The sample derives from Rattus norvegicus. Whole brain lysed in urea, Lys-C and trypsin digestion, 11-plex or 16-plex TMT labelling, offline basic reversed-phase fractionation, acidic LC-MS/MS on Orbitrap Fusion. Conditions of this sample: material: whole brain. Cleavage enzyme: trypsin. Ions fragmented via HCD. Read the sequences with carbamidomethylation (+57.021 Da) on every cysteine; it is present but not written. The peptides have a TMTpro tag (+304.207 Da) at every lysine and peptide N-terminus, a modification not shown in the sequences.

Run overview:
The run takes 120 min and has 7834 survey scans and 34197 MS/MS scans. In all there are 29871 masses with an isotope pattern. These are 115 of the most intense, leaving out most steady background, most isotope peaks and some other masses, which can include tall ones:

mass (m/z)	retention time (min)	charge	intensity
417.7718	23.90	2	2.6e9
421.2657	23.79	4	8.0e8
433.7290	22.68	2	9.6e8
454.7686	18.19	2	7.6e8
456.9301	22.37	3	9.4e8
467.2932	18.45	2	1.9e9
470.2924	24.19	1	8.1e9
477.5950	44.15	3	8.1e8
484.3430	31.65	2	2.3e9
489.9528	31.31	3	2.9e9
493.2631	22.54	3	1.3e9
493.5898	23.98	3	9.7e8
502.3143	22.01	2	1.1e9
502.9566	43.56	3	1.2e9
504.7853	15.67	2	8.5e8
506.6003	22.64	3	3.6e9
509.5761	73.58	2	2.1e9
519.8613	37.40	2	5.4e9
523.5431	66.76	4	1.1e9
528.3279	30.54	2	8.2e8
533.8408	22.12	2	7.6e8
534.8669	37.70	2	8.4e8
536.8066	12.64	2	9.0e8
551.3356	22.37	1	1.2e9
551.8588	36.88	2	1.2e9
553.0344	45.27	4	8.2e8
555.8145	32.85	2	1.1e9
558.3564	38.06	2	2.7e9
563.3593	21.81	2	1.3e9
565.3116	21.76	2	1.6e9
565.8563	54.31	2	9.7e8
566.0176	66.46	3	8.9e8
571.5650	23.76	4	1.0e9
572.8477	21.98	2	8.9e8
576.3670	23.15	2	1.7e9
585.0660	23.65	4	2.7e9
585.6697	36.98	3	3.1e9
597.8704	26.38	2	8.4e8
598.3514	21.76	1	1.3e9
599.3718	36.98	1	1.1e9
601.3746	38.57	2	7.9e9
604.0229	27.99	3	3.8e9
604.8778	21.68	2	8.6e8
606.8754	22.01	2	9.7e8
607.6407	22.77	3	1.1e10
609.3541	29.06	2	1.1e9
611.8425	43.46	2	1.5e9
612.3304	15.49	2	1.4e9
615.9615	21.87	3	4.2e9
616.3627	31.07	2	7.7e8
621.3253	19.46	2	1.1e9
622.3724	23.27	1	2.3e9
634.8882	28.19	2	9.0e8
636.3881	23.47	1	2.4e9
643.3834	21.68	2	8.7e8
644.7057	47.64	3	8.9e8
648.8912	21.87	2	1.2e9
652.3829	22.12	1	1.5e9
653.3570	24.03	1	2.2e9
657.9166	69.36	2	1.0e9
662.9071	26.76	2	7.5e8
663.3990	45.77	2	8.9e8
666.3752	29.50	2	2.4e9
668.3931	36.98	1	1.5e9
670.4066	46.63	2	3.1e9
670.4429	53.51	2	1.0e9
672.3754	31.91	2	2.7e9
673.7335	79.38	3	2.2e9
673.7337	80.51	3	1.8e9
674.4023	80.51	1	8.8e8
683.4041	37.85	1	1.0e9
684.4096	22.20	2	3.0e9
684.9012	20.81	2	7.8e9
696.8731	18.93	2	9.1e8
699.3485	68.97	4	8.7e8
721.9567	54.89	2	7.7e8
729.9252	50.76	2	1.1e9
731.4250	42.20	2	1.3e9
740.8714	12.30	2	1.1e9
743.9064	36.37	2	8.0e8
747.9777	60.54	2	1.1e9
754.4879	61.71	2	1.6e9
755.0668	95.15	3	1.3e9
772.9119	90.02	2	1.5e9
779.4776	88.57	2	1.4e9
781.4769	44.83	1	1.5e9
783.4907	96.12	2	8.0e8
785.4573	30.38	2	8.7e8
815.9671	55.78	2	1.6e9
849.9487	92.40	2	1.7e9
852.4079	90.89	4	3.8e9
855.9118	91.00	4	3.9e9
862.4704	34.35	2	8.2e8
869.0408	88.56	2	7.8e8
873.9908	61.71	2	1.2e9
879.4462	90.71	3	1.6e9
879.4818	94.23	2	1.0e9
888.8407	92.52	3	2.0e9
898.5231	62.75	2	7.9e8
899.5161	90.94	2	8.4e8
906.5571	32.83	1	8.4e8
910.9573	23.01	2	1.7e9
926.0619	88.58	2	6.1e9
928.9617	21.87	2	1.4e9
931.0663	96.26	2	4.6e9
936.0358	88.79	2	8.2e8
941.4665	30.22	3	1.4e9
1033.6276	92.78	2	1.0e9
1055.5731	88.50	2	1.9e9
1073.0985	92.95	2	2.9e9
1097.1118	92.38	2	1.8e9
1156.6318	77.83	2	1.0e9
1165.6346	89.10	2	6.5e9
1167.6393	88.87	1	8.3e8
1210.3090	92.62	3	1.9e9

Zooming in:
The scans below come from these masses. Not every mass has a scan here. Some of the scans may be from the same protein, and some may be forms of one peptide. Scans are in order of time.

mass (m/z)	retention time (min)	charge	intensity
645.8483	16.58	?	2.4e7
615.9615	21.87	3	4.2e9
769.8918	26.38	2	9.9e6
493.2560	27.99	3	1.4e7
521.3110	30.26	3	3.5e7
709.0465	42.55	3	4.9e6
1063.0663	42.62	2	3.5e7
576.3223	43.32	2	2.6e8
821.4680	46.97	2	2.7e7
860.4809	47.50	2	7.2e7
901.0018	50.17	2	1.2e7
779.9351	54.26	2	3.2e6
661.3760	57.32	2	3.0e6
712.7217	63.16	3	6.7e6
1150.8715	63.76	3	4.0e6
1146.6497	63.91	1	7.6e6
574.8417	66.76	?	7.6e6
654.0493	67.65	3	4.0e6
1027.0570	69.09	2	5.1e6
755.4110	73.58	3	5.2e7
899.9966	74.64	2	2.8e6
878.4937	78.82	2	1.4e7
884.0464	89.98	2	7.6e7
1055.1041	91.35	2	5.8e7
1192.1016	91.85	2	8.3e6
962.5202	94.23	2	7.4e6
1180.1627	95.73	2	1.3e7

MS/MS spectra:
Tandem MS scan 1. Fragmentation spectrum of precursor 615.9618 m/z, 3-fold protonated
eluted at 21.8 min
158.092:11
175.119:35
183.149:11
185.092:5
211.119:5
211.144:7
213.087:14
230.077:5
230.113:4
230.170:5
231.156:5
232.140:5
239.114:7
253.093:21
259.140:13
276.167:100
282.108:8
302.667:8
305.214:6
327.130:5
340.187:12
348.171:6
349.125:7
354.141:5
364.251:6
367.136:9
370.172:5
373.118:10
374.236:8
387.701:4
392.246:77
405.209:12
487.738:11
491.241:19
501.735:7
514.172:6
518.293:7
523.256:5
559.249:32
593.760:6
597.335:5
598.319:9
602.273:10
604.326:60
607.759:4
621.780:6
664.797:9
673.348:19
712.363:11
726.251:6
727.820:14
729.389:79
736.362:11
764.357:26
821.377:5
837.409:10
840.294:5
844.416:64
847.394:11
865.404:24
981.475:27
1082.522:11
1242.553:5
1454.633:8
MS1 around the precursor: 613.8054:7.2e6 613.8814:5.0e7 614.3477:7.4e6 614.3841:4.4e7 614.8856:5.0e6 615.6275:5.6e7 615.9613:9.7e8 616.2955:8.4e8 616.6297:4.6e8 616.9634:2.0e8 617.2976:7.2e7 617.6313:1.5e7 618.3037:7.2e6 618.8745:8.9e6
Top candidate: SPDCTHDNPLETR
Confidence in the match: high, 99%
From: Sodium/potassium-transporting ATPase subunit alpha-3 (Atp1a3, P06687)
Peaks accounted for:
m/z 158.092: y1-NH3
m/z 175.119: y1
m/z 183.149: int. PL-CO
m/z 185.092: int. PD-CO
m/z 211.119: int. TH-CO
m/z 211.144: int. PL
m/z 213.087: int. PD
m/z 230.077: int. DN
m/z 239.114: int. TH
m/z 253.093: int. HD
m/z 259.140: y2-NH3
m/z 276.167: y2
m/z 305.214: whole tag
m/z 327.130: int. DNP
m/z 340.187: int. PLE
m/z 354.141: int. THD
m/z 364.251: a1
m/z 367.136: int. HDN
m/z 373.118: int. PDC
m/z 392.246: b1
m/z 405.209: y3
m/z 491.241: y8++
m/z 501.735: b6++
m/z 514.172: int. DCTH
m/z 518.293: y4
m/z 559.249: b7++
m/z 597.335: y5-H2O
m/z 598.319: y5-NH3
m/z 604.326: b3
m/z 607.759: b8-NH3++
m/z 621.780: y10++
m/z 664.797: b9++
m/z 712.363: y6-NH3
m/z 726.251: int. PDCTHD
m/z 727.820: y12++
m/z 729.389: y6
m/z 736.362: a4
m/z 764.357: b4
m/z 837.409: a5
m/z 844.416: y7
m/z 847.394: b5-H2O
m/z 865.404: b5
m/z 981.475: y8
m/z 1082.522: y9
m/z 1242.553: y10
m/z 1454.633: y12

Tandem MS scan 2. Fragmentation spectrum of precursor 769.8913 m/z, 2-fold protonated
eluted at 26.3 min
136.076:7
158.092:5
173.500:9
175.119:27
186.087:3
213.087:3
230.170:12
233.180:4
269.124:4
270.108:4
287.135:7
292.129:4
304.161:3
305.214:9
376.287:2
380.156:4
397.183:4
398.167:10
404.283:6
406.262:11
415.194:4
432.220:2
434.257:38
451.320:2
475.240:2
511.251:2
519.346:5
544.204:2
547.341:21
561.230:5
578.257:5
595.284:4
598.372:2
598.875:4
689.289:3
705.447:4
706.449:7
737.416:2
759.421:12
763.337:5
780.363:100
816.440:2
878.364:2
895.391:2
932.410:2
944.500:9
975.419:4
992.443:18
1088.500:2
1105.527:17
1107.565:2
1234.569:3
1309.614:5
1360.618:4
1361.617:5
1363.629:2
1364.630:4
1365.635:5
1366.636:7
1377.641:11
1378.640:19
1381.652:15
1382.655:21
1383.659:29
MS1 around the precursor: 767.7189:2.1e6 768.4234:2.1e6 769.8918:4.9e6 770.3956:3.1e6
Top candidate: ELPDGQYQER
Confidence in the match: high, 99%
From: SET binding factor 2 (Sbf2, A0A8I6A009)
Peaks accounted for:
m/z 136.076: Imm-Y
m/z 158.092: y1-NH3
m/z 175.119: y1
m/z 186.087: int. GQ
m/z 213.087: int. PD
m/z 270.108: int. PDG
m/z 287.135: y2-NH3
m/z 292.129: int. QY
m/z 304.161: y2
m/z 305.214: whole tag
m/z 398.167: int. PDGQ
m/z 406.262: a1
m/z 415.194: y3-NH3
m/z 432.220: y3
m/z 434.257: b1
m/z 519.346: a2
m/z 547.341: b2
m/z 561.230: int. PDGQY
m/z 578.257: y4-NH3
m/z 595.284: y4
m/z 689.289: int. PDGQYQ
m/z 759.421: b4
m/z 763.337: y6-NH3
m/z 780.363: y6
m/z 816.440: b5
m/z 878.364: y7-NH3
m/z 895.391: y7
m/z 944.500: b6
m/z 975.419: y8-NH3
m/z 992.443: y8
m/z 1088.500: y9-NH3
m/z 1105.527: y9
m/z 1107.565: b7

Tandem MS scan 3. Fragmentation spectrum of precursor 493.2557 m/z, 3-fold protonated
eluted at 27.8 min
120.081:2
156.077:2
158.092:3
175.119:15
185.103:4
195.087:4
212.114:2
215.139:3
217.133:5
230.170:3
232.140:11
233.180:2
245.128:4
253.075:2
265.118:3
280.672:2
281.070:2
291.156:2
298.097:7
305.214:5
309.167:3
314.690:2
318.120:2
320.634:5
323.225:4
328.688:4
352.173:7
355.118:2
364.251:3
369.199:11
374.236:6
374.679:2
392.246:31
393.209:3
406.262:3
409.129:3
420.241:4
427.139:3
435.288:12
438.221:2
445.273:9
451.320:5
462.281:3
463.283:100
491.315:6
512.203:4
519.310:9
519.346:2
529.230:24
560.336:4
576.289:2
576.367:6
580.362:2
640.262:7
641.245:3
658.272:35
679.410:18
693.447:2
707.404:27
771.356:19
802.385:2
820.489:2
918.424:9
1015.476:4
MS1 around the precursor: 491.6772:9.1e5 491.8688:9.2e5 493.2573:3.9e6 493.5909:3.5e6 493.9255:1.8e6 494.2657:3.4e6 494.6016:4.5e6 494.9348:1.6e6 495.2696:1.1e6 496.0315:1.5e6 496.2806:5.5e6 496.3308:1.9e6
Top candidate: SAPFIECHGR
Confidence in the match: high, 99%
From: Collagen type IV alpha 5 chain (Col4a5, A0ABK0LJB9)
Peaks accounted for:
m/z 120.081: Imm-F
m/z 158.092: y1-NH3
m/z 175.119: y1
m/z 185.103: y3++
m/z 195.087: int. HG
m/z 217.133: int. PF-CO
m/z 232.140: y2
m/z 245.128: int. PF
m/z 265.118: y4++
m/z 298.097: int. CH
m/z 305.214: whole tag
m/z 320.634: y5-H2O++
m/z 352.173: y3-NH3
m/z 355.118: int. CHG
m/z 364.251: a1
m/z 369.199: y3
m/z 392.246: b1
m/z 409.129: int. ECH-H2O
m/z 427.139: int. ECH
m/z 435.288: a2
m/z 445.273: b2-H2O
m/z 463.283: b2
m/z 512.203: y4-NH3
m/z 529.230: y4
m/z 560.336: b3
m/z 640.262: y5-H2O
m/z 641.245: y5-NH3
m/z 658.272: y5
m/z 679.410: a4
m/z 707.404: b4
m/z 771.356: y6
m/z 820.489: b5
m/z 918.424: y7
m/z 1015.476: y8

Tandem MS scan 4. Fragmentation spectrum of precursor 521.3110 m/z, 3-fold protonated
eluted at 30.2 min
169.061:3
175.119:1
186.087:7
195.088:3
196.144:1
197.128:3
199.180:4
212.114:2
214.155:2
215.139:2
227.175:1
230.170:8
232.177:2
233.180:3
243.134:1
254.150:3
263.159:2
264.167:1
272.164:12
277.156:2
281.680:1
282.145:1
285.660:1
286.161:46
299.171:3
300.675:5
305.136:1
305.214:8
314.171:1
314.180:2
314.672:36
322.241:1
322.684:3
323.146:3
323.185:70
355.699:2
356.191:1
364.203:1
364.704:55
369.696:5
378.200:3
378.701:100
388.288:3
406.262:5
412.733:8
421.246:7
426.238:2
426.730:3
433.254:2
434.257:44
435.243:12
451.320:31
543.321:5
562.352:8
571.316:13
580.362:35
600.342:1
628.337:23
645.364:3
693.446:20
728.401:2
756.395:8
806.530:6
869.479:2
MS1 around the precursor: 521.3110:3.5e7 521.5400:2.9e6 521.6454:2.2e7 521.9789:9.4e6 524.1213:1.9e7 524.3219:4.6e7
Top candidate: EHGQLLEK
Confidence in the match: high, 99%
From: Exportin-1 (Xpo1, Q80U96)
Peaks accounted for:
m/z 186.087: int. GQ
m/z 195.088: int. HG
m/z 199.180: int. LL-CO
m/z 215.139: int. LE-CO
m/z 227.175: int. LL
m/z 243.134: int. LE
m/z 277.156: b2-H2O++
m/z 281.680: y2-H2O++
m/z 286.161: b2++
m/z 299.171: int. GQL
m/z 305.214: whole tag
m/z 314.672: b3++
m/z 323.146: int. HGQ
m/z 369.696: b4-H2O++
m/z 378.701: b4++
m/z 406.262: a1
m/z 426.238: b5-H2O++
m/z 426.730: b5-NH3++
m/z 434.257: b1
m/z 435.243: b5++
m/z 451.320: y1
m/z 543.321: a2
m/z 562.352: y2-H2O
m/z 571.316: b2
m/z 580.362: y2
m/z 600.342: a3
m/z 628.337: b3
m/z 693.446: y3
m/z 728.401: a4
m/z 756.395: b4
m/z 806.530: y4
m/z 869.479: b5

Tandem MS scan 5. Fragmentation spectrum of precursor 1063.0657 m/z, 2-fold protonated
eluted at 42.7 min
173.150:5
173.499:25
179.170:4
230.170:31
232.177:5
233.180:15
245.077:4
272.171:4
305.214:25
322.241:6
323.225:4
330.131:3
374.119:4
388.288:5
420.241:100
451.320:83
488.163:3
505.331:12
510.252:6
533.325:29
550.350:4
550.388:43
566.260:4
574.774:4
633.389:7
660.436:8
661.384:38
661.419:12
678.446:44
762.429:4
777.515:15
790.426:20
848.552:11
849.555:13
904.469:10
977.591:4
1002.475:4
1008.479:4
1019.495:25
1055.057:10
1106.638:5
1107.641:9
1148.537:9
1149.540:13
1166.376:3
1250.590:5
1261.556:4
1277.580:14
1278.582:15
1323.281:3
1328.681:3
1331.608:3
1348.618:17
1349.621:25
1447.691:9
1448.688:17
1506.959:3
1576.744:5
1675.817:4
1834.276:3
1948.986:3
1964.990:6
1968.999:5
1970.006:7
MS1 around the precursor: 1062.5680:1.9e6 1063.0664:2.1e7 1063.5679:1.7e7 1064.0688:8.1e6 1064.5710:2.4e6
Top candidate: DIQENDEEAVQVK
Confidence in the match: high, 99%
From: 26S proteasome non-ATPase regulatory subunit 11 (Psmd11, F1LMZ8)
Peaks accounted for:
m/z 245.077: int. DE
m/z 305.214: whole tag
m/z 330.131: int. EEA
m/z 374.119: int. DEE
m/z 420.241: b1
m/z 451.320: y1
m/z 488.163: int. ENDE
m/z 505.331: a2
m/z 533.325: b2
m/z 550.388: y2
m/z 633.389: a3
m/z 660.436: y3-H2O
m/z 661.384: b3
m/z 661.419: y3-NH3
m/z 678.446: y3
m/z 762.429: a4
m/z 777.515: y4
m/z 790.426: b4
m/z 848.552: y5
m/z 904.469: b5
m/z 977.591: y6
m/z 1002.475: b6-NH3
m/z 1019.495: b6
m/z 1106.638: y7
m/z 1148.537: b7
m/z 1277.580: b8
m/z 1278.582: b8 13C
m/z 1348.618: b9
m/z 1349.621: b9 13C
m/z 1447.691: b10

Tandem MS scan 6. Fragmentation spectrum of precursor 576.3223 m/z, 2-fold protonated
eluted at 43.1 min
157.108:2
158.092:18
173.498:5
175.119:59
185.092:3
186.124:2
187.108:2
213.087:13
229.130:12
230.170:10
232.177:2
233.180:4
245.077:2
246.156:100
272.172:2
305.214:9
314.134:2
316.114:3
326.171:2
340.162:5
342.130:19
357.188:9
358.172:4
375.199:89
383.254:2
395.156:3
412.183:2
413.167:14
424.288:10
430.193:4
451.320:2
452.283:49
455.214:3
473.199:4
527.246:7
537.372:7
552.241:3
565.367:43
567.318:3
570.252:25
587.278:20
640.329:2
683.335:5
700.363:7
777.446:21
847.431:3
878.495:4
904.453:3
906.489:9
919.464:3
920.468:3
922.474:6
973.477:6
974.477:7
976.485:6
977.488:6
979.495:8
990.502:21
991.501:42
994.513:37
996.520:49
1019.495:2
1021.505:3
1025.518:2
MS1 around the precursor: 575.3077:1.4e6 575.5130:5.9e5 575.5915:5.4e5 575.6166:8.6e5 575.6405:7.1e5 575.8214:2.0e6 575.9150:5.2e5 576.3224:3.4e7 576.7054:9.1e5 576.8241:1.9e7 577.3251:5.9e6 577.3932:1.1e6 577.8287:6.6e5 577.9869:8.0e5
Top candidate: FLPDEAR
Confidence in the match: high, 98%
From: NADH dehydrogenase [ubiquinone] 1 subunit C2 (Ndufc2, A6I691)
Peaks accounted for:
m/z 157.108: y1-H2O
m/z 158.092: y1-NH3
m/z 175.119: y1
m/z 185.092: int. PD-CO
m/z 213.087: int. PD
m/z 229.130: y2-NH3
m/z 245.077: int. DE
m/z 246.156: y2
m/z 305.214: whole tag
m/z 316.114: int. DEA
m/z 326.171: int. LPD
m/z 342.130: int. PDE
m/z 357.188: y3-H2O
m/z 358.172: y3-NH3
m/z 375.199: y3
m/z 413.167: int. PDEA
m/z 424.288: a1
m/z 452.283: b1
m/z 455.214: int. LPDE
m/z 473.199: y4-NH3
m/z 537.372: a2
m/z 565.367: b2
m/z 567.318: p-H2O++
m/z 570.252: y5-NH3
m/z 587.278: y5
m/z 683.335: y6-NH3
m/z 700.363: y6
m/z 777.446: b4
m/z 878.495: a5
m/z 906.489: b5

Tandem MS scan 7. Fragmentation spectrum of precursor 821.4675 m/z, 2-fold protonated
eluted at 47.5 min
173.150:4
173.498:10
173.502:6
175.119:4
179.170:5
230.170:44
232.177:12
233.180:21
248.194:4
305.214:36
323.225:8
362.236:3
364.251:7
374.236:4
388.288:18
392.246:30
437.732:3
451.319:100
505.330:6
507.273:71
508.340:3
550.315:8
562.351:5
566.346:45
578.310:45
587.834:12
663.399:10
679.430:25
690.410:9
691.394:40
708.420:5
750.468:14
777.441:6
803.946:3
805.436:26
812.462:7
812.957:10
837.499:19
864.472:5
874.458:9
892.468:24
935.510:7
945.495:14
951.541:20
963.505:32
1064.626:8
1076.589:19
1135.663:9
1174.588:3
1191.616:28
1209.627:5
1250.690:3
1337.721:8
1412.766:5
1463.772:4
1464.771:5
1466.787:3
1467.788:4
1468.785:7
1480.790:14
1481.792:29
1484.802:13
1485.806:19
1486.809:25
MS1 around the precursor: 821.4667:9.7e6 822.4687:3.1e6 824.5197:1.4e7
Top candidate: SDALNSAIDK
Confidence in the match: high, 99%
From: Catenin alpha-1 (Ctnna1, Q5U302)
Peaks accounted for:
m/z 305.214: whole tag
m/z 364.251: a1
m/z 392.246: b1
m/z 451.319: y1
m/z 507.273: b2
m/z 550.315: a3
m/z 566.346: y2
m/z 578.310: b3
m/z 663.399: a4
m/z 679.430: y3
m/z 691.394: b4
m/z 750.468: y4
m/z 777.441: a5
m/z 805.436: b5
m/z 812.462: p-H2O++
m/z 812.957: p-NH3++
m/z 837.499: y5
m/z 864.472: a6
m/z 874.458: b6-H2O
m/z 892.468: b6
m/z 935.510: a7
m/z 945.495: b7-H2O
m/z 951.541: y6
m/z 963.505: b7
m/z 1064.626: y7
m/z 1076.589: b8
m/z 1135.663: y8
m/z 1174.588: b9-NH3
m/z 1191.616: b9
m/z 1250.690: y9

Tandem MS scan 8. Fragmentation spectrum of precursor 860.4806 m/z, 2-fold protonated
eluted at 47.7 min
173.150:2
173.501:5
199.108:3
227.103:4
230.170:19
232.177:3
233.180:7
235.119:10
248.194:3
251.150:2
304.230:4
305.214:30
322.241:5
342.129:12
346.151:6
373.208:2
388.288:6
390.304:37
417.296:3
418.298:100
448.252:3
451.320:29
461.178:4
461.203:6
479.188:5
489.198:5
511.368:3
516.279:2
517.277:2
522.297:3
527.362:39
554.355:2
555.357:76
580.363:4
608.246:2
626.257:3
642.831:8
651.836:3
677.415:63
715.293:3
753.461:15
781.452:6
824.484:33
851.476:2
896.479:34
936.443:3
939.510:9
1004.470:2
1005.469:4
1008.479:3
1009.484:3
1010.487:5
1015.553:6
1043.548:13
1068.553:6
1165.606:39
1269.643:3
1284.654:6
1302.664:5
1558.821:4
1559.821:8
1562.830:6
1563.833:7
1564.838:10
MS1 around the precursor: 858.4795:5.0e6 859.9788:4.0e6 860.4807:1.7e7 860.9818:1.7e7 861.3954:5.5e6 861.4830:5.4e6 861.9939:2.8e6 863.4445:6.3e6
Top candidate: LHPEDFPEK
Confidence in the match: high, 99%
From: NADH dehydrogenase [ubiquinone] 1 subunit C2 (Ndufc2, A6I691)
Peaks accounted for:
m/z 199.108: int. PE-CO
m/z 227.103: int. PE
m/z 235.119: int. HP
m/z 305.214: whole tag
m/z 342.129: int. PED
m/z 390.304: a1
m/z 418.298: b1
m/z 451.320: y1
m/z 479.188: int. HPED
m/z 489.198: int. PEDF
m/z 527.362: a2
m/z 555.357: b2
m/z 580.363: y2
m/z 642.831: y8-H2O++
m/z 651.836: y8++
m/z 677.415: y3
m/z 715.293: int. PEDFPE
m/z 753.461: a4
m/z 781.452: b4
m/z 824.484: y4
m/z 851.476: p-H2O++
m/z 896.479: b5
m/z 939.510: y5
m/z 1015.553: a6
m/z 1043.548: b6
m/z 1068.553: y6
m/z 1165.606: y7
m/z 1269.643: b8
m/z 1284.654: y8-H2O
m/z 1302.664: y8

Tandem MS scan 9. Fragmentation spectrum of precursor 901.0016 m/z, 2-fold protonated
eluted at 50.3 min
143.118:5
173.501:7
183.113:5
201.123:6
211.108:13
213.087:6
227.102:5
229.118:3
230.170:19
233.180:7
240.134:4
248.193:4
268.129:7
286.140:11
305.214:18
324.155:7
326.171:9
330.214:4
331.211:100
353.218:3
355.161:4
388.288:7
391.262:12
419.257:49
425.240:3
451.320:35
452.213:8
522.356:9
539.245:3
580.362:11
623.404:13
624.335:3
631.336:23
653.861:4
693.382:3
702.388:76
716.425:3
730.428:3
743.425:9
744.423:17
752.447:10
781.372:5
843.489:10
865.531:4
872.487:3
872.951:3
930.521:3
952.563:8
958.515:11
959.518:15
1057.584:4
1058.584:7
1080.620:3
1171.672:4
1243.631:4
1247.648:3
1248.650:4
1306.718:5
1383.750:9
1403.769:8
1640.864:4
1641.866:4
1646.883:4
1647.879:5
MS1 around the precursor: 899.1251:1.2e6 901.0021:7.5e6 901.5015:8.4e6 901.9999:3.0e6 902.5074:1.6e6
Top candidate: NPDLVSQYEK
Confidence in the match: high, 99%
From: Archaemetzincin-2 (Amz2, Q400C7)
Peaks accounted for:
m/z 305.214: whole tag
m/z 326.171: int. PDL
m/z 391.262: a1
m/z 419.257: b1
m/z 425.240: int. PDLV
m/z 451.320: y1
m/z 580.362: y2
m/z 631.336: b3
m/z 716.425: a4
m/z 743.425: y3
m/z 744.423: b4
m/z 843.489: b5
m/z 930.521: b6
m/z 958.515: y5
m/z 1057.584: y6
m/z 1058.584: b7

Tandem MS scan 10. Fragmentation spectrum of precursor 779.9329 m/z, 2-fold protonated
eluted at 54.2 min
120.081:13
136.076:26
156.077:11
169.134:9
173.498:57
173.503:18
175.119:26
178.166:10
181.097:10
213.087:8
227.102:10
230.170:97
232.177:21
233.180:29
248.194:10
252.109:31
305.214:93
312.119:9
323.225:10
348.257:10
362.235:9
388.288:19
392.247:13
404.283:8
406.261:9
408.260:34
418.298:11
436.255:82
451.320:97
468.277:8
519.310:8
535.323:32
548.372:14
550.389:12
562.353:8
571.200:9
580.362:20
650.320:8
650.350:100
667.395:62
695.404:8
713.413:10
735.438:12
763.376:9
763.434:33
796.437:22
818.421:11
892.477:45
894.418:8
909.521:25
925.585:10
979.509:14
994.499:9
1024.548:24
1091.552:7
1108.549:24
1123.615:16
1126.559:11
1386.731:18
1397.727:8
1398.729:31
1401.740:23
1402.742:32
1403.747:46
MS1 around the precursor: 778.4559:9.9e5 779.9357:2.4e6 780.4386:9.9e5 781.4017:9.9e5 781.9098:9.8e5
Top candidate: MVDLESEK
Confidence in the match: high, 99%
From: Janus kinase and microtubule interacting protein 3 (Jakmip3, D3ZXX4)
Peaks accounted for:
m/z 305.214: whole tag
m/z 408.260: a1
m/z 436.255: b1
m/z 451.320: y1
m/z 535.323: b2
m/z 562.353: y2-H2O
m/z 580.362: y2
m/z 650.350: b3
m/z 667.395: y3
m/z 735.438: a4
m/z 763.434: b4
m/z 796.437: y4
m/z 892.477: b5
m/z 909.521: y5
m/z 979.509: b6
m/z 1024.548: y6
m/z 1108.549: b7
m/z 1123.615: y7

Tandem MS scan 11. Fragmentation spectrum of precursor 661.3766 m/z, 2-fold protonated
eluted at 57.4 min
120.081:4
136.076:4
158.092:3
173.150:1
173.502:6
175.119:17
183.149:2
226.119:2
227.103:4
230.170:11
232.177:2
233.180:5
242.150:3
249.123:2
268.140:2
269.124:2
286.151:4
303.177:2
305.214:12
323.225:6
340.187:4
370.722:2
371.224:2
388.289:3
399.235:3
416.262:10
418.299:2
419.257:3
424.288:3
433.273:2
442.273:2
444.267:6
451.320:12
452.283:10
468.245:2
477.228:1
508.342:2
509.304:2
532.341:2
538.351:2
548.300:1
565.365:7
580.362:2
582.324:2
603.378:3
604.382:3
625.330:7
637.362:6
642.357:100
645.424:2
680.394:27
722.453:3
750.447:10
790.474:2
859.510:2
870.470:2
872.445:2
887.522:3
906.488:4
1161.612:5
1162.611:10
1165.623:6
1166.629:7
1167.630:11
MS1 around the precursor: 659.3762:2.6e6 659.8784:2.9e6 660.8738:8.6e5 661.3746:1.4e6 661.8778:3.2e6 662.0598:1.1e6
Top candidate: FIDPELQR
Confidence in the match: high, 99%
From: Pro-thyrotropin-releasing hormone (Trh, P01150)
Peaks accounted for:
m/z 120.081: Imm-F
m/z 158.092: y1-NH3
m/z 175.119: y1
m/z 227.103: int. PE
m/z 242.150: int. LQ
m/z 286.151: y2-NH3
m/z 303.177: y2
m/z 305.214: whole tag
m/z 340.187: int. PEL
m/z 399.235: y3-NH3
m/z 416.262: y3
m/z 424.288: a1
m/z 452.283: b1
m/z 468.245: int. PELQ
m/z 565.365: b2
m/z 625.330: y5-NH3
m/z 642.357: y5
m/z 680.394: b3
m/z 870.470: y7
m/z 906.488: b5
Probable second peptide in the scan: GFAGLHPIPPQGGK, charge 3, m/z 662.06; its peaks: y1 451.320, y2 508.342, b2 509.304, b4 637.362, b5 750.447, y5 790.474, y6 887.522

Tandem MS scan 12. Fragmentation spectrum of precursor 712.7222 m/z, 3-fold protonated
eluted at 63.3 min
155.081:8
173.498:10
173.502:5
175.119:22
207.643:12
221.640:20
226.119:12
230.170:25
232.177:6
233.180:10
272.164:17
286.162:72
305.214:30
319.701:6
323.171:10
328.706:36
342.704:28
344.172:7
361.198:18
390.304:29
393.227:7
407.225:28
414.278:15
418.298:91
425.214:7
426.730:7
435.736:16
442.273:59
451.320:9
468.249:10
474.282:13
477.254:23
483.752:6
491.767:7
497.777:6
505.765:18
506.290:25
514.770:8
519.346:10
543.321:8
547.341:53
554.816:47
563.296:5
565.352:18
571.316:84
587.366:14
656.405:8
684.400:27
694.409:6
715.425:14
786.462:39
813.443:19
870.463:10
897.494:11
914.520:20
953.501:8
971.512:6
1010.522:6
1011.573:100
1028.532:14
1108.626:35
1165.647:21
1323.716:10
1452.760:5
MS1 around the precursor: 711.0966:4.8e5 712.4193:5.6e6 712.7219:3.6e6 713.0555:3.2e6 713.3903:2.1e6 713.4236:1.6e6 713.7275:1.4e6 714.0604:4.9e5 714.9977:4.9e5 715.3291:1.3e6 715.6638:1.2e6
Top candidate: HEIEGTGPPQAQLLWR
Confidence in the match: high, 99%
From: Protein Niban 2 (Niban2, B4F7E8)
Peaks accounted for:
m/z 155.081: int. GP
m/z 175.119: y1
m/z 221.640: b1++
m/z 226.119: int. PQ
m/z 286.162: b2++
m/z 305.214: whole tag
m/z 323.171: int. PPQ
m/z 342.704: b3++
m/z 344.172: y2-NH3
m/z 361.198: y2
m/z 407.225: b4++
m/z 414.278: a1
m/z 425.214: int. PQAQ
m/z 426.730: b5-H2O++
m/z 435.736: b5++
m/z 442.273: b1
m/z 474.282: y3
m/z 477.254: b6-H2O++
m/z 497.777: y8-NH3++
m/z 505.765: b7-H2O++
m/z 506.290: y8++
m/z 514.770: b7++
m/z 543.321: a2
m/z 554.816: y9++
m/z 563.296: b8++
m/z 571.316: b2
m/z 587.366: y4
m/z 656.405: a3
m/z 684.400: b3
m/z 715.425: y5
m/z 786.462: y6
m/z 813.443: b4
m/z 870.463: b5
m/z 897.494: y7-NH3
m/z 914.520: y7
m/z 953.501: b6-H2O
m/z 971.512: b6
m/z 1010.522: b7-H2O
m/z 1011.573: y8
m/z 1028.532: b7
m/z 1108.626: y9
m/z 1165.647: y10
m/z 1323.716: y12
m/z 1452.760: y13

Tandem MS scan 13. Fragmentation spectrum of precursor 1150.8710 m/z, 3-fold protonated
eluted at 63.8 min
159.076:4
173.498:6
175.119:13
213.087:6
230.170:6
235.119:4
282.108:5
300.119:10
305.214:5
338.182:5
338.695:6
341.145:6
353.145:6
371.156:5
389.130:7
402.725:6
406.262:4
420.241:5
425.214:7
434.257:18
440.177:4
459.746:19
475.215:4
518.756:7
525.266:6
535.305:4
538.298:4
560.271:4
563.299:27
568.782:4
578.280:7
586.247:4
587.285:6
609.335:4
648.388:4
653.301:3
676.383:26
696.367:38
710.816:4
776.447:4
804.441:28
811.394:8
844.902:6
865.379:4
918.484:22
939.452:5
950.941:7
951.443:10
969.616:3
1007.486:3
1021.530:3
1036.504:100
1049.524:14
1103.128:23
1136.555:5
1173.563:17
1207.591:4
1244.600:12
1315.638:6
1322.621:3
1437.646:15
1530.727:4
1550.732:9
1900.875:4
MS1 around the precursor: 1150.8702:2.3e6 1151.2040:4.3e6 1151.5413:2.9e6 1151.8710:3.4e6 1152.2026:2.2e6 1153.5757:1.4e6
Top candidate: EELQNMSADDLPDSASQAAHPQDSALSYR
Confidence in the match: high, 99%
From: GTPase activating protein and VPS9 domains 1 (Gapvd1, A0A8I5Y674)
Peaks accounted for:
m/z 159.076: int. SA
m/z 175.119: y1
m/z 213.087: int. PD
m/z 235.119: int. HP
m/z 282.108: int. PDS-H2O
m/z 300.119: int. PDS
m/z 305.214: whole tag
m/z 338.182: y2
m/z 341.145: int. PQD
m/z 371.156: int. PDSA
m/z 389.130: int. SADD
m/z 406.262: a1
m/z 425.214: y3
m/z 434.257: b1
m/z 518.756: y9++
m/z 535.305: a2
m/z 538.298: y4
m/z 563.299: b2
m/z 578.280: y10-H2O++
m/z 586.247: int. PDSASQ
m/z 587.285: y10++
m/z 609.335: y5
m/z 648.388: a3
m/z 676.383: b3
m/z 696.367: y6
m/z 776.447: a4
m/z 804.441: b4
m/z 811.394: y7
m/z 844.902: y16++
m/z 918.484: b5
m/z 939.452: y8
m/z 950.941: y18++
m/z 951.443: y18++ 13C
m/z 1007.486: y19++
m/z 1021.530: a6
m/z 1036.504: y9
m/z 1049.524: b6
m/z 1136.555: b7
m/z 1173.563: y10
m/z 1207.591: b8
m/z 1244.600: y11
m/z 1315.638: y12
m/z 1322.621: b9
m/z 1437.646: b10
m/z 1530.727: y14
m/z 1550.732: b11
m/z 1900.875: y18

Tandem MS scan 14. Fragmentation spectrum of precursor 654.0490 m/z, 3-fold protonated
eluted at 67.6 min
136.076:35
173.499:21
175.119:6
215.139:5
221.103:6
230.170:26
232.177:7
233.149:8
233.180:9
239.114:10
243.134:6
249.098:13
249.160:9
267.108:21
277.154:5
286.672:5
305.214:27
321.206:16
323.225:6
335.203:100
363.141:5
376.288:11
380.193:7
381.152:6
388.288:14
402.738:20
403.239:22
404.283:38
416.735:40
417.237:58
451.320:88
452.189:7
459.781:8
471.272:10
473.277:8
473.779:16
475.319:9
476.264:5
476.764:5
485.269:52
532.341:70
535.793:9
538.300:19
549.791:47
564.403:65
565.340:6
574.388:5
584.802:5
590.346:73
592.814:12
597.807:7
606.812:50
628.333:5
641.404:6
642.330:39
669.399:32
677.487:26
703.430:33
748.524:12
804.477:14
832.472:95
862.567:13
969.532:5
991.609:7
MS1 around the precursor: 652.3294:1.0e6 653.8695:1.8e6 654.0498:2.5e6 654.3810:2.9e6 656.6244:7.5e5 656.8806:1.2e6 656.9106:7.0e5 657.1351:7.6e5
Top candidate: VADLEHENALLK
Confidence in the match: high, 99%
From: Unconventional myosin-Vb (Myo5b, P70569)
Peaks accounted for:
m/z 215.139: int. LE-CO
m/z 239.114: int. EH-CO
m/z 243.134: int. LE
m/z 249.098: int. EH-H2O
m/z 267.108: int. EH
m/z 305.214: whole tag
m/z 363.141: int. HEN-H2O
m/z 376.288: a1
m/z 380.193: int. LEH
m/z 381.152: int. HEN
m/z 404.283: b1
m/z 451.320: y1
m/z 452.189: int. HENA
m/z 475.319: b2
m/z 476.264: b6-H2O++
m/z 476.764: b6-H2O++ 13C
m/z 485.269: b6++
m/z 549.791: b7++
m/z 564.403: y2
m/z 590.346: b3
m/z 597.807: b8-H2O++
m/z 606.812: b8++
m/z 642.330: b9++
m/z 677.487: y3
m/z 703.430: b4
m/z 748.524: y4
m/z 804.477: a5
m/z 832.472: b5
m/z 862.567: y5
m/z 969.532: b6
m/z 991.609: y6

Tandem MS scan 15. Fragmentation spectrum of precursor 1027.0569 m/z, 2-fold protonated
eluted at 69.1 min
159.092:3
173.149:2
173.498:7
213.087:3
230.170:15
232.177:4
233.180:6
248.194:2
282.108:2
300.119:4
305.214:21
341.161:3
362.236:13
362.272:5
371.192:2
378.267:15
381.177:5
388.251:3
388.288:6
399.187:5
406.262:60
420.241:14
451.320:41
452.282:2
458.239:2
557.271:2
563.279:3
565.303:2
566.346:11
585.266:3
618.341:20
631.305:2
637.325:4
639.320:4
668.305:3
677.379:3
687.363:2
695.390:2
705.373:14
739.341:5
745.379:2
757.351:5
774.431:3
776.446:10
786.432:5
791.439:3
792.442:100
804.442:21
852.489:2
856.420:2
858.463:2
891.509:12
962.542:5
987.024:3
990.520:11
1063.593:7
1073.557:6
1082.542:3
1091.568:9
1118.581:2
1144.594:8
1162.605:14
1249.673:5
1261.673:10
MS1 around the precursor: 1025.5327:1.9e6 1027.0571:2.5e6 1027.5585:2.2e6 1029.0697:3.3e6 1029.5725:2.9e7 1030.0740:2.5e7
Top candidate: TPDSVWTAVPEDK
Confidence in the match: high, 99%
From: Semaphorin 6D (Sema6d, A0A0G2JZC4)
Peaks accounted for:
m/z 159.092: Imm-W
m/z 213.087: int. PD
m/z 282.108: int. PDS-H2O
m/z 300.119: int. PDS
m/z 305.214: whole tag
m/z 378.267: a1
m/z 399.187: int. PDSV
m/z 406.262: b1
m/z 451.320: y1
m/z 458.239: int. VWTA
m/z 566.346: y2
m/z 585.266: int. PDSVW
m/z 618.341: b3
m/z 677.379: y3-H2O
m/z 687.363: b4-H2O
m/z 695.390: y3
m/z 705.373: b4
m/z 774.431: y4-H2O
m/z 776.446: a5
m/z 786.432: b5-H2O
m/z 792.442: y4
m/z 804.442: b5
m/z 891.509: y5
m/z 962.542: y6
m/z 990.520: b6
m/z 1063.593: y7
m/z 1073.557: b7-H2O
m/z 1091.568: b7
m/z 1144.594: b8-H2O
m/z 1162.605: b8
m/z 1249.673: y8
m/z 1261.673: b9

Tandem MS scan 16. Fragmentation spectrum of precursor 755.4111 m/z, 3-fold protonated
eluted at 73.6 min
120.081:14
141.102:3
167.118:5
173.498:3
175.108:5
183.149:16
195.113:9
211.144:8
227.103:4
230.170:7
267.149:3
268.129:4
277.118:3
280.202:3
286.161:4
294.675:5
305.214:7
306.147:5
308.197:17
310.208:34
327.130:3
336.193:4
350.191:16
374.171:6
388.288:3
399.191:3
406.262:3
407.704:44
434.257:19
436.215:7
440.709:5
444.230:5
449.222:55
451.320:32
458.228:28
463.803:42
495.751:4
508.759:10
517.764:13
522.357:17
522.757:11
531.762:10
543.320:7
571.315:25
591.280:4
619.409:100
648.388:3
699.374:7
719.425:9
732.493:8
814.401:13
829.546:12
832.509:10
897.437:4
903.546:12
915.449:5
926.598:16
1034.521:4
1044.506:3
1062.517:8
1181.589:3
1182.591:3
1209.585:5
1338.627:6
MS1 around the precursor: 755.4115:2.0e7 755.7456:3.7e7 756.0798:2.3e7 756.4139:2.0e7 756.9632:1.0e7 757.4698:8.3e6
Top candidate: EHQDTFFEPPLPAK
Confidence in the match: high, 99%
From: Polyamine oxidase (Paox, A0A8I6AEP5)
Peaks accounted for:
m/z 120.081: Imm-F
m/z 167.118: int. PP-CO
m/z 183.149: int. PL-CO
m/z 195.113: int. PP
m/z 211.144: int. PL
m/z 227.103: int. EP
m/z 277.118: int. FE
m/z 286.161: b2++
m/z 305.214: whole tag
m/z 308.197: int. PPL
m/z 310.208: y3++
m/z 350.191: b3++
m/z 374.171: int. FEP
m/z 399.191: b4-NH3++
m/z 406.262: a1
m/z 407.704: b4++
m/z 434.257: b1
m/z 449.222: b5-H2O++
m/z 451.320: y1
m/z 458.228: b5++
m/z 463.803: y6++
m/z 522.357: y2
m/z 522.757: b6-H2O++
m/z 531.762: b6++
m/z 543.320: a2
m/z 571.315: b2
m/z 619.409: y3
m/z 699.374: b3
m/z 732.493: y4
m/z 814.401: b4
m/z 829.546: y5
m/z 897.437: b5-H2O
m/z 915.449: b5
m/z 926.598: y6
m/z 1034.521: a6
m/z 1044.506: b6-H2O
m/z 1062.517: b6
m/z 1181.589: a7
m/z 1182.591: a7 13C
m/z 1209.585: b7
m/z 1338.627: b8

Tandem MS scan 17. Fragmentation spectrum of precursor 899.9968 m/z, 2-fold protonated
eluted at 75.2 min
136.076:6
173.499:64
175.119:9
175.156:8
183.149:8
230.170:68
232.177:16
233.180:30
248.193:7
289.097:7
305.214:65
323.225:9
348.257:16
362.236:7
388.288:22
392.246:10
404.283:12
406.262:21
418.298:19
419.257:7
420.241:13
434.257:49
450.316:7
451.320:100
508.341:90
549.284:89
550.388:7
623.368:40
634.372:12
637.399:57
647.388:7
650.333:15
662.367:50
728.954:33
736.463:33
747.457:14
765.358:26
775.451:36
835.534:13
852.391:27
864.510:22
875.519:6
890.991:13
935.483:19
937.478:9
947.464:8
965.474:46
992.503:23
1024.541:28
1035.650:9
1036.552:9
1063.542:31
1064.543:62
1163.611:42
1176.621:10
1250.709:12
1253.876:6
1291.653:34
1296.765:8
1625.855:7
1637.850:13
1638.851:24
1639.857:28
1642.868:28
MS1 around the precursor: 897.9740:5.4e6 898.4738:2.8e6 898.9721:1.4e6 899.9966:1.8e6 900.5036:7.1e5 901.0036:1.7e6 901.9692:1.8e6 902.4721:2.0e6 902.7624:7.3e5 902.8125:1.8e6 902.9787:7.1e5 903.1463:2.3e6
Top candidate: EDLLCGAIDGK
Confidence in the match: high, 99%
From: Cation-independent mannose-6-phosphate receptor (Igf2r, G3V824)
Peaks accounted for:
m/z 289.097: int. CGA
m/z 305.214: whole tag
m/z 406.262: a1
m/z 434.257: b1
m/z 451.320: y1
m/z 508.341: y2
m/z 549.284: b2
m/z 623.368: y3
m/z 634.372: a3
m/z 662.367: b3
m/z 747.457: a4
m/z 775.451: b4
m/z 864.510: y6
m/z 890.991: p-H2O++
m/z 935.483: b5
m/z 992.503: b6
m/z 1024.541: y7
m/z 1063.542: b7
m/z 1176.621: b8
m/z 1250.709: y9
m/z 1291.653: b9
Probable second peptide in the scan: TEDDSLVVWK, charge 2, m/z 900.50; its peaks: y2 637.399, b3 650.333, y3 736.463, b4 765.358, y4 835.534, b5 852.391, b6 965.474, y6 1035.650, b7 1064.543, b8 1163.611

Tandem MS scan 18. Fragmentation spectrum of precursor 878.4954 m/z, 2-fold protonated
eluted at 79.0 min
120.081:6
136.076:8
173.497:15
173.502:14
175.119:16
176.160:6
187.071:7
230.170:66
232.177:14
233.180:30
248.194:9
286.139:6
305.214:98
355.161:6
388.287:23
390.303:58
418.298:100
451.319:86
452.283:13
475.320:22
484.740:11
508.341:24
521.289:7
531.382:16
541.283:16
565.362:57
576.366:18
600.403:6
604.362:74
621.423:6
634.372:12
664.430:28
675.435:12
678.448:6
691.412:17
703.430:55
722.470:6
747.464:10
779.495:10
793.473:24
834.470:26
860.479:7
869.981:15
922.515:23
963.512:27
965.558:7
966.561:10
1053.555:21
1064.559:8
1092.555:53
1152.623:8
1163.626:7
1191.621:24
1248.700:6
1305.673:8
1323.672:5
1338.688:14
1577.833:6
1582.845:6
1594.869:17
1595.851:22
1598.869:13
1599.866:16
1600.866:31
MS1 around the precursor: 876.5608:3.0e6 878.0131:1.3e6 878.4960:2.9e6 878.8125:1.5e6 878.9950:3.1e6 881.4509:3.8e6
Top candidate: LGEVMEEVNK
Confidence in the match: high, 99%
From: Shootin-1 (Shtn1, A0MZ67)
Peaks accounted for:
m/z 187.071: int. GE
m/z 286.139: int. GEV
m/z 305.214: whole tag
m/z 390.303: a1
m/z 418.298: b1
m/z 451.319: y1
m/z 475.320: b2
m/z 565.362: y2
m/z 576.366: a3
m/z 604.362: b3
m/z 664.430: y3
m/z 675.435: a4
m/z 703.430: b4
m/z 793.473: y4
m/z 834.470: b5
m/z 869.981: p-NH3++
m/z 922.515: y5
m/z 963.512: b6
m/z 1053.555: y6
m/z 1064.559: a7
m/z 1092.555: b7
m/z 1152.623: y7
m/z 1163.626: a8
m/z 1191.621: b8
m/z 1305.673: b9
m/z 1338.688: y9

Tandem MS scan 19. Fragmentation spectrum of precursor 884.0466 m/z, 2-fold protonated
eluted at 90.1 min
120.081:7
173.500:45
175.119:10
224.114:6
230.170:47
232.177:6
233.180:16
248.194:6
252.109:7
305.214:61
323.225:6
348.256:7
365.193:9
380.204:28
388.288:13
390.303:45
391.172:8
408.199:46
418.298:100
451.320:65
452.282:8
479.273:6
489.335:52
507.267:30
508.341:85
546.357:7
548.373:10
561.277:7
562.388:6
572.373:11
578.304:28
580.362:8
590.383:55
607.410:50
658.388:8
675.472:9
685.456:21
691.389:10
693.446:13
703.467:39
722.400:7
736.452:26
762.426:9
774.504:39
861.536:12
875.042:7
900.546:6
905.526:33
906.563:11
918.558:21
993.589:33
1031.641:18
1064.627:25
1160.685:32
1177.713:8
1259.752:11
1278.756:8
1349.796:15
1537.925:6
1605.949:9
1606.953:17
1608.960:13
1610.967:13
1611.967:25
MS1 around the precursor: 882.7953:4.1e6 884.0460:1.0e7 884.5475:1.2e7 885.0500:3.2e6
Top candidate: IATLASGLEVGK
Confidence in the match: high, 99%
From: Sodium/potassium-transporting ATPase subunit alpha-3 (Atp1a3, P06687)
Peaks accounted for:
m/z 305.214: whole tag
m/z 390.303: a1
m/z 418.298: b1
m/z 451.320: y1
m/z 489.335: b2
m/z 508.341: y2
m/z 562.388: a3
m/z 572.373: b3-H2O
m/z 590.383: b3
m/z 607.410: y3
m/z 675.472: a4
m/z 685.456: b4-H2O
m/z 703.467: b4
m/z 736.452: y4
m/z 774.504: b5
m/z 861.536: b6
m/z 875.042: p-H2O++
m/z 900.546: b7-H2O
m/z 906.563: y6
m/z 918.558: b7
m/z 993.589: y7
m/z 1031.641: b8
m/z 1064.627: y8
m/z 1160.685: b9
m/z 1177.713: y9
m/z 1259.752: b10
m/z 1278.756: y10
m/z 1349.796: y11

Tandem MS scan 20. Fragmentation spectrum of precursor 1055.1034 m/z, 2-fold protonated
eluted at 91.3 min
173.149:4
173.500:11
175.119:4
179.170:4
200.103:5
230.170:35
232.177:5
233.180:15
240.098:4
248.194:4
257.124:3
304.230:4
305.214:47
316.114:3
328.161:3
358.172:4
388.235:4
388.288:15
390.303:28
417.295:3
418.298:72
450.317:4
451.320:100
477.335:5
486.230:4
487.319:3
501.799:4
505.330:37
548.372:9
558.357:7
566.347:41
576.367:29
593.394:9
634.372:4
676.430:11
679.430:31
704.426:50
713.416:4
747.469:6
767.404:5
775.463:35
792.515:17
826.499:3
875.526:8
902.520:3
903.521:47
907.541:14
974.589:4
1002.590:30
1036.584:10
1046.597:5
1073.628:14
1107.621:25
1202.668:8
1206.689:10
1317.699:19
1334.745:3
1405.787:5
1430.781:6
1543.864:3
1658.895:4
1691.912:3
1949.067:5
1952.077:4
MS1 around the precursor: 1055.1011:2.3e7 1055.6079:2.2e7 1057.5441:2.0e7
Top candidate: LSAQAQVAEDILDK
Confidence in the match: high, 99%
From: GTPase activating protein and VPS9 domains 1 (Gapvd1, A0A8I5Y674)
Peaks accounted for:
m/z 200.103: int. AQ
m/z 305.214: whole tag
m/z 316.114: int. AED
m/z 328.161: int. QAQ
m/z 358.172: int. SAQA
m/z 390.303: a1
m/z 418.298: b1
m/z 451.320: y1
m/z 477.335: a2
m/z 487.319: b2-H2O
m/z 505.330: b2
m/z 548.372: a3
m/z 558.357: b3-H2O
m/z 566.347: y2
m/z 576.367: b3
m/z 676.430: a4
m/z 679.430: y3
m/z 704.426: b4
m/z 747.469: a5
m/z 775.463: b5
m/z 792.515: y4
m/z 875.526: a6
m/z 903.521: b6
m/z 907.541: y5
m/z 974.589: a7
m/z 1002.590: b7
m/z 1036.584: y6
m/z 1046.597: p-NH3++
m/z 1073.628: b8
m/z 1107.621: y7
m/z 1202.668: b9
m/z 1206.689: y8
m/z 1317.699: b10
m/z 1334.745: y9
m/z 1405.787: y10
m/z 1430.781: b11
m/z 1543.864: b12
m/z 1658.895: b13
m/z 1691.912: y13

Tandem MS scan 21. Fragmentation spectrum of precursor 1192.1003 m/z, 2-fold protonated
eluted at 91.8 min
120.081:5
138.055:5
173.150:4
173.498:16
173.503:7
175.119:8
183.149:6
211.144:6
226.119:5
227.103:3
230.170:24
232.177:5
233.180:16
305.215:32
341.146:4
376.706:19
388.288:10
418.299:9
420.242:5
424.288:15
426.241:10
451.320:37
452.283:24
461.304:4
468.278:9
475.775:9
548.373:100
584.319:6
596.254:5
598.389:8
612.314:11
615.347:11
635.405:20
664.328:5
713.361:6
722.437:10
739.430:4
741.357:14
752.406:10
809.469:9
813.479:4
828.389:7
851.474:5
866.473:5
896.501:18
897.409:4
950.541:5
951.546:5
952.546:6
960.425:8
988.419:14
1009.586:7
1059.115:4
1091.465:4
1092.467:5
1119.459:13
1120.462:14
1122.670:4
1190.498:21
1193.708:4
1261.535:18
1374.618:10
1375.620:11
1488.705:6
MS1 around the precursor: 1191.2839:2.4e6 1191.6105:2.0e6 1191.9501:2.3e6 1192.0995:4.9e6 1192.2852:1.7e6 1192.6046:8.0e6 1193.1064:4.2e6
Top candidate: FCESCMAALLSSSSPK
Confidence in the match: high, 99%
From: TNF receptor-associated factor (Traf3, A0A0G2K7X2)
Peaks accounted for:
m/z 120.081: Imm-F
m/z 305.215: whole tag
m/z 424.288: a1
m/z 451.320: y1
m/z 452.283: b1
m/z 548.373: y2
m/z 584.319: a2
m/z 612.314: b2
m/z 635.405: y3
m/z 713.361: a3
m/z 722.437: y4
m/z 741.357: b3
m/z 809.469: y5
m/z 828.389: b4
m/z 896.501: y6
m/z 960.425: a5
m/z 988.419: b5
m/z 1009.586: y7
m/z 1091.465: a6
m/z 1092.467: a6 13C
m/z 1119.459: b6
m/z 1120.462: b6 13C
m/z 1122.670: y8
m/z 1190.498: b7
m/z 1193.708: y9
m/z 1261.535: b8
m/z 1374.618: b9
m/z 1375.620: b9 13C

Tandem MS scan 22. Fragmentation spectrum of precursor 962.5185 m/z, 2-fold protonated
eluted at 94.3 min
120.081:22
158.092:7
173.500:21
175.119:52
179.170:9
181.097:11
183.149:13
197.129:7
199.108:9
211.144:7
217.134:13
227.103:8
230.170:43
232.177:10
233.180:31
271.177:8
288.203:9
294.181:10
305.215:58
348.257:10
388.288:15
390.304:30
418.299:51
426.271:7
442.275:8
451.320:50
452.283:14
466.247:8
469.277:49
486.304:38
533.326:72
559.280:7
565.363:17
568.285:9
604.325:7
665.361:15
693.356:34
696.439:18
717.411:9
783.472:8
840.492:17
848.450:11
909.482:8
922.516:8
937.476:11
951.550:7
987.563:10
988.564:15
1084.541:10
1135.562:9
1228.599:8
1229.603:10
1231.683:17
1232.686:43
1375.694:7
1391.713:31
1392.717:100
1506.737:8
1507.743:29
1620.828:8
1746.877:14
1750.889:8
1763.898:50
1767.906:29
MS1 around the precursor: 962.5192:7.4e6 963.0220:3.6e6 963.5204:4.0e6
Top candidate: LDCPFFGSPIPTLR
Confidence in the match: high, 99%
From: Neurofascin (Nfasc, P97685)
Peaks accounted for:
m/z 120.081: Imm-F
m/z 158.092: y1-NH3
m/z 175.119: y1
m/z 181.097: int. PT-H2O
m/z 183.149: int. PI-CO
m/z 199.108: int. PT
m/z 211.144: int. PI
m/z 271.177: y2-NH3
m/z 288.203: y2
m/z 305.215: whole tag
m/z 390.304: a1
m/z 418.299: b1
m/z 469.277: y4-NH3
m/z 486.304: y4
m/z 533.326: b2
m/z 665.361: a3
m/z 693.356: b3
m/z 696.439: y6
m/z 783.472: y7
m/z 840.492: y8
m/z 909.482: a5
m/z 937.476: b5
m/z 987.563: y9
m/z 1084.541: b6
m/z 1228.599: b8
m/z 1229.603: b8 13C
m/z 1231.683: y11
m/z 1391.713: y12
m/z 1506.737: y13

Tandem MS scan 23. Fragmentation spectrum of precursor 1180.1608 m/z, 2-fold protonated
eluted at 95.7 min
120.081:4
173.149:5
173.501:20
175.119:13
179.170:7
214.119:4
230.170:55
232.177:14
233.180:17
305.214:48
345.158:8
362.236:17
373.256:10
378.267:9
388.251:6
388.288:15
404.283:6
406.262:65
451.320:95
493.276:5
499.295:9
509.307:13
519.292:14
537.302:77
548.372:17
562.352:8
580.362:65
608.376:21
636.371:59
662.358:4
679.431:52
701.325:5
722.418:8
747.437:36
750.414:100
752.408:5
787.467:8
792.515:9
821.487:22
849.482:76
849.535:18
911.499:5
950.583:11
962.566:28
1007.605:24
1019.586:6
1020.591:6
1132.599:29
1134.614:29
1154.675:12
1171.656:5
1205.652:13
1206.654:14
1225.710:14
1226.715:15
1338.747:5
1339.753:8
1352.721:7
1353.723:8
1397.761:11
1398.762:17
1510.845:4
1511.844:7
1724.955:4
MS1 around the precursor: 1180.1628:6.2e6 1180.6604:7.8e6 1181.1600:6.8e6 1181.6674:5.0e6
Top candidate: TMVNVLGDAFGTGIVEK
Confidence in the match: high, 99%
From: Excitatory amino acid transporter 3 (Slc1a1, P51907)
Peaks accounted for:
m/z 120.081: Imm-F
m/z 214.119: int. VN
m/z 305.214: whole tag
m/z 345.158: int. MVN
m/z 378.267: a1
m/z 406.262: b1
m/z 451.320: y1
m/z 509.307: a2
m/z 519.292: b2-H2O
m/z 537.302: b2
m/z 562.352: y2-H2O
m/z 580.362: y2
m/z 608.376: a3
m/z 636.371: b3
m/z 662.358: y10-NH3++
m/z 679.431: y3
m/z 722.418: a4
m/z 750.414: b4
m/z 792.515: y4
m/z 821.487: a5
m/z 849.482: b5
m/z 849.535: y5
m/z 950.583: y6
m/z 962.566: b6
m/z 1007.605: y7
m/z 1019.586: b7
m/z 1020.591: b7 13C
m/z 1134.614: b8
m/z 1154.675: y8
m/z 1171.656: p-NH3++
m/z 1205.652: b9
m/z 1206.654: b9 13C
m/z 1225.710: y9
m/z 1226.715: y9 13C
m/z 1352.721: b10
m/z 1353.723: b10 13C
m/z 1397.761: y11
m/z 1398.762: y11 13C
m/z 1510.845: y12
m/z 1511.844: y12 13C

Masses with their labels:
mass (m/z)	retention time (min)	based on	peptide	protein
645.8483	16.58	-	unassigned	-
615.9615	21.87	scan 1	SPDCTHDNPLETR	Atp1a3
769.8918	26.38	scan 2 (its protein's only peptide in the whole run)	ELPDGQYQER	Sbf2 (rests on one peptide)
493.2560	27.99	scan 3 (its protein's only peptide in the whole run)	SAPFIECHGR	Col4a5 (rests on one peptide)
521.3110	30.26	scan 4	EHGQLLEK	Xpo1
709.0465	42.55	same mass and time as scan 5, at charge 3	DIQENDEEAVQVK	Psmd11
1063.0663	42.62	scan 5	DIQENDEEAVQVK	Psmd11
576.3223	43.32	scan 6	FLPDEAR	Ndufc2
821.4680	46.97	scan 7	SDALNSAIDK	Ctnna1
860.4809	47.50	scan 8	LHPEDFPEK	Ndufc2
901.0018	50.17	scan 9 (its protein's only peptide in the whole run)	NPDLVSQYEK	Amz2 (rests on one peptide)
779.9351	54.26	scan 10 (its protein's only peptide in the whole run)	MVDLESEK	Jakmip3 (rests on one peptide)
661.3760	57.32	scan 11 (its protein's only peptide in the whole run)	FIDPELQR	Trh (rests on one peptide)
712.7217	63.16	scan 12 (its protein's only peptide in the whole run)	HEIEGTGPPQAQLLWR	Niban2 (rests on one peptide)
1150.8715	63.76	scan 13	EELQNMSADDLPDSASQAAHPQDSALSYR	Gapvd1
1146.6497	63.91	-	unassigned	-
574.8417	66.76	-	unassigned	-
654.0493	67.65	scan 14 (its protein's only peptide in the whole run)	VADLEHENALLK	Myo5b (rests on one peptide)
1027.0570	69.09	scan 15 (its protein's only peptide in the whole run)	TPDSVWTAVPEDK	Sema6d (rests on one peptide)
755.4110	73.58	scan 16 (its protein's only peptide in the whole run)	EHQDTFFEPPLPAK	Paox (rests on one peptide)
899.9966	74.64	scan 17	EDLLCGAIDGK	Igf2r
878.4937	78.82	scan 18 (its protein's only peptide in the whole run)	LGEVMEEVNK	Shtn1 (rests on one peptide)
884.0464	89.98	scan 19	IATLASGLEVGK	Atp1a3
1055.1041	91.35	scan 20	LSAQAQVAEDILDK	Gapvd1
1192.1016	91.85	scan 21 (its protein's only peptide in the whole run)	FCESCMAALLSSSSPK	Traf3 (rests on one peptide)
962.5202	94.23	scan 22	LDCPFFGSPIPTLR	Nfasc
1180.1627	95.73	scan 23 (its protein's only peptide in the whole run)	TMVNVLGDAFGTGIVEK	Slc1a1 (rests on one peptide)

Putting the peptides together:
- Scans 1 and 19: 2 peptides of Sodium/potassium-transporting ATPase subunit alpha-3 (Atp1a3, P06687). These scans cover residues 218-230 and 260-271 of its 1013 residues.
- Scans 6 and 8: 2 peptides of NADH dehydrogenase [ubiquinone] 1 subunit C2 (Ndufc2, A6I691). These scans cover residues 13-19 and 96-104 of its 120 residues.
- Scans 13 and 20: 2 peptides of GTPase activating protein and VPS9 domains 1 (Gapvd1, A0A8I5Y674). These scans cover residues 1020-1033 and 1069-1097 of its 1457 residues.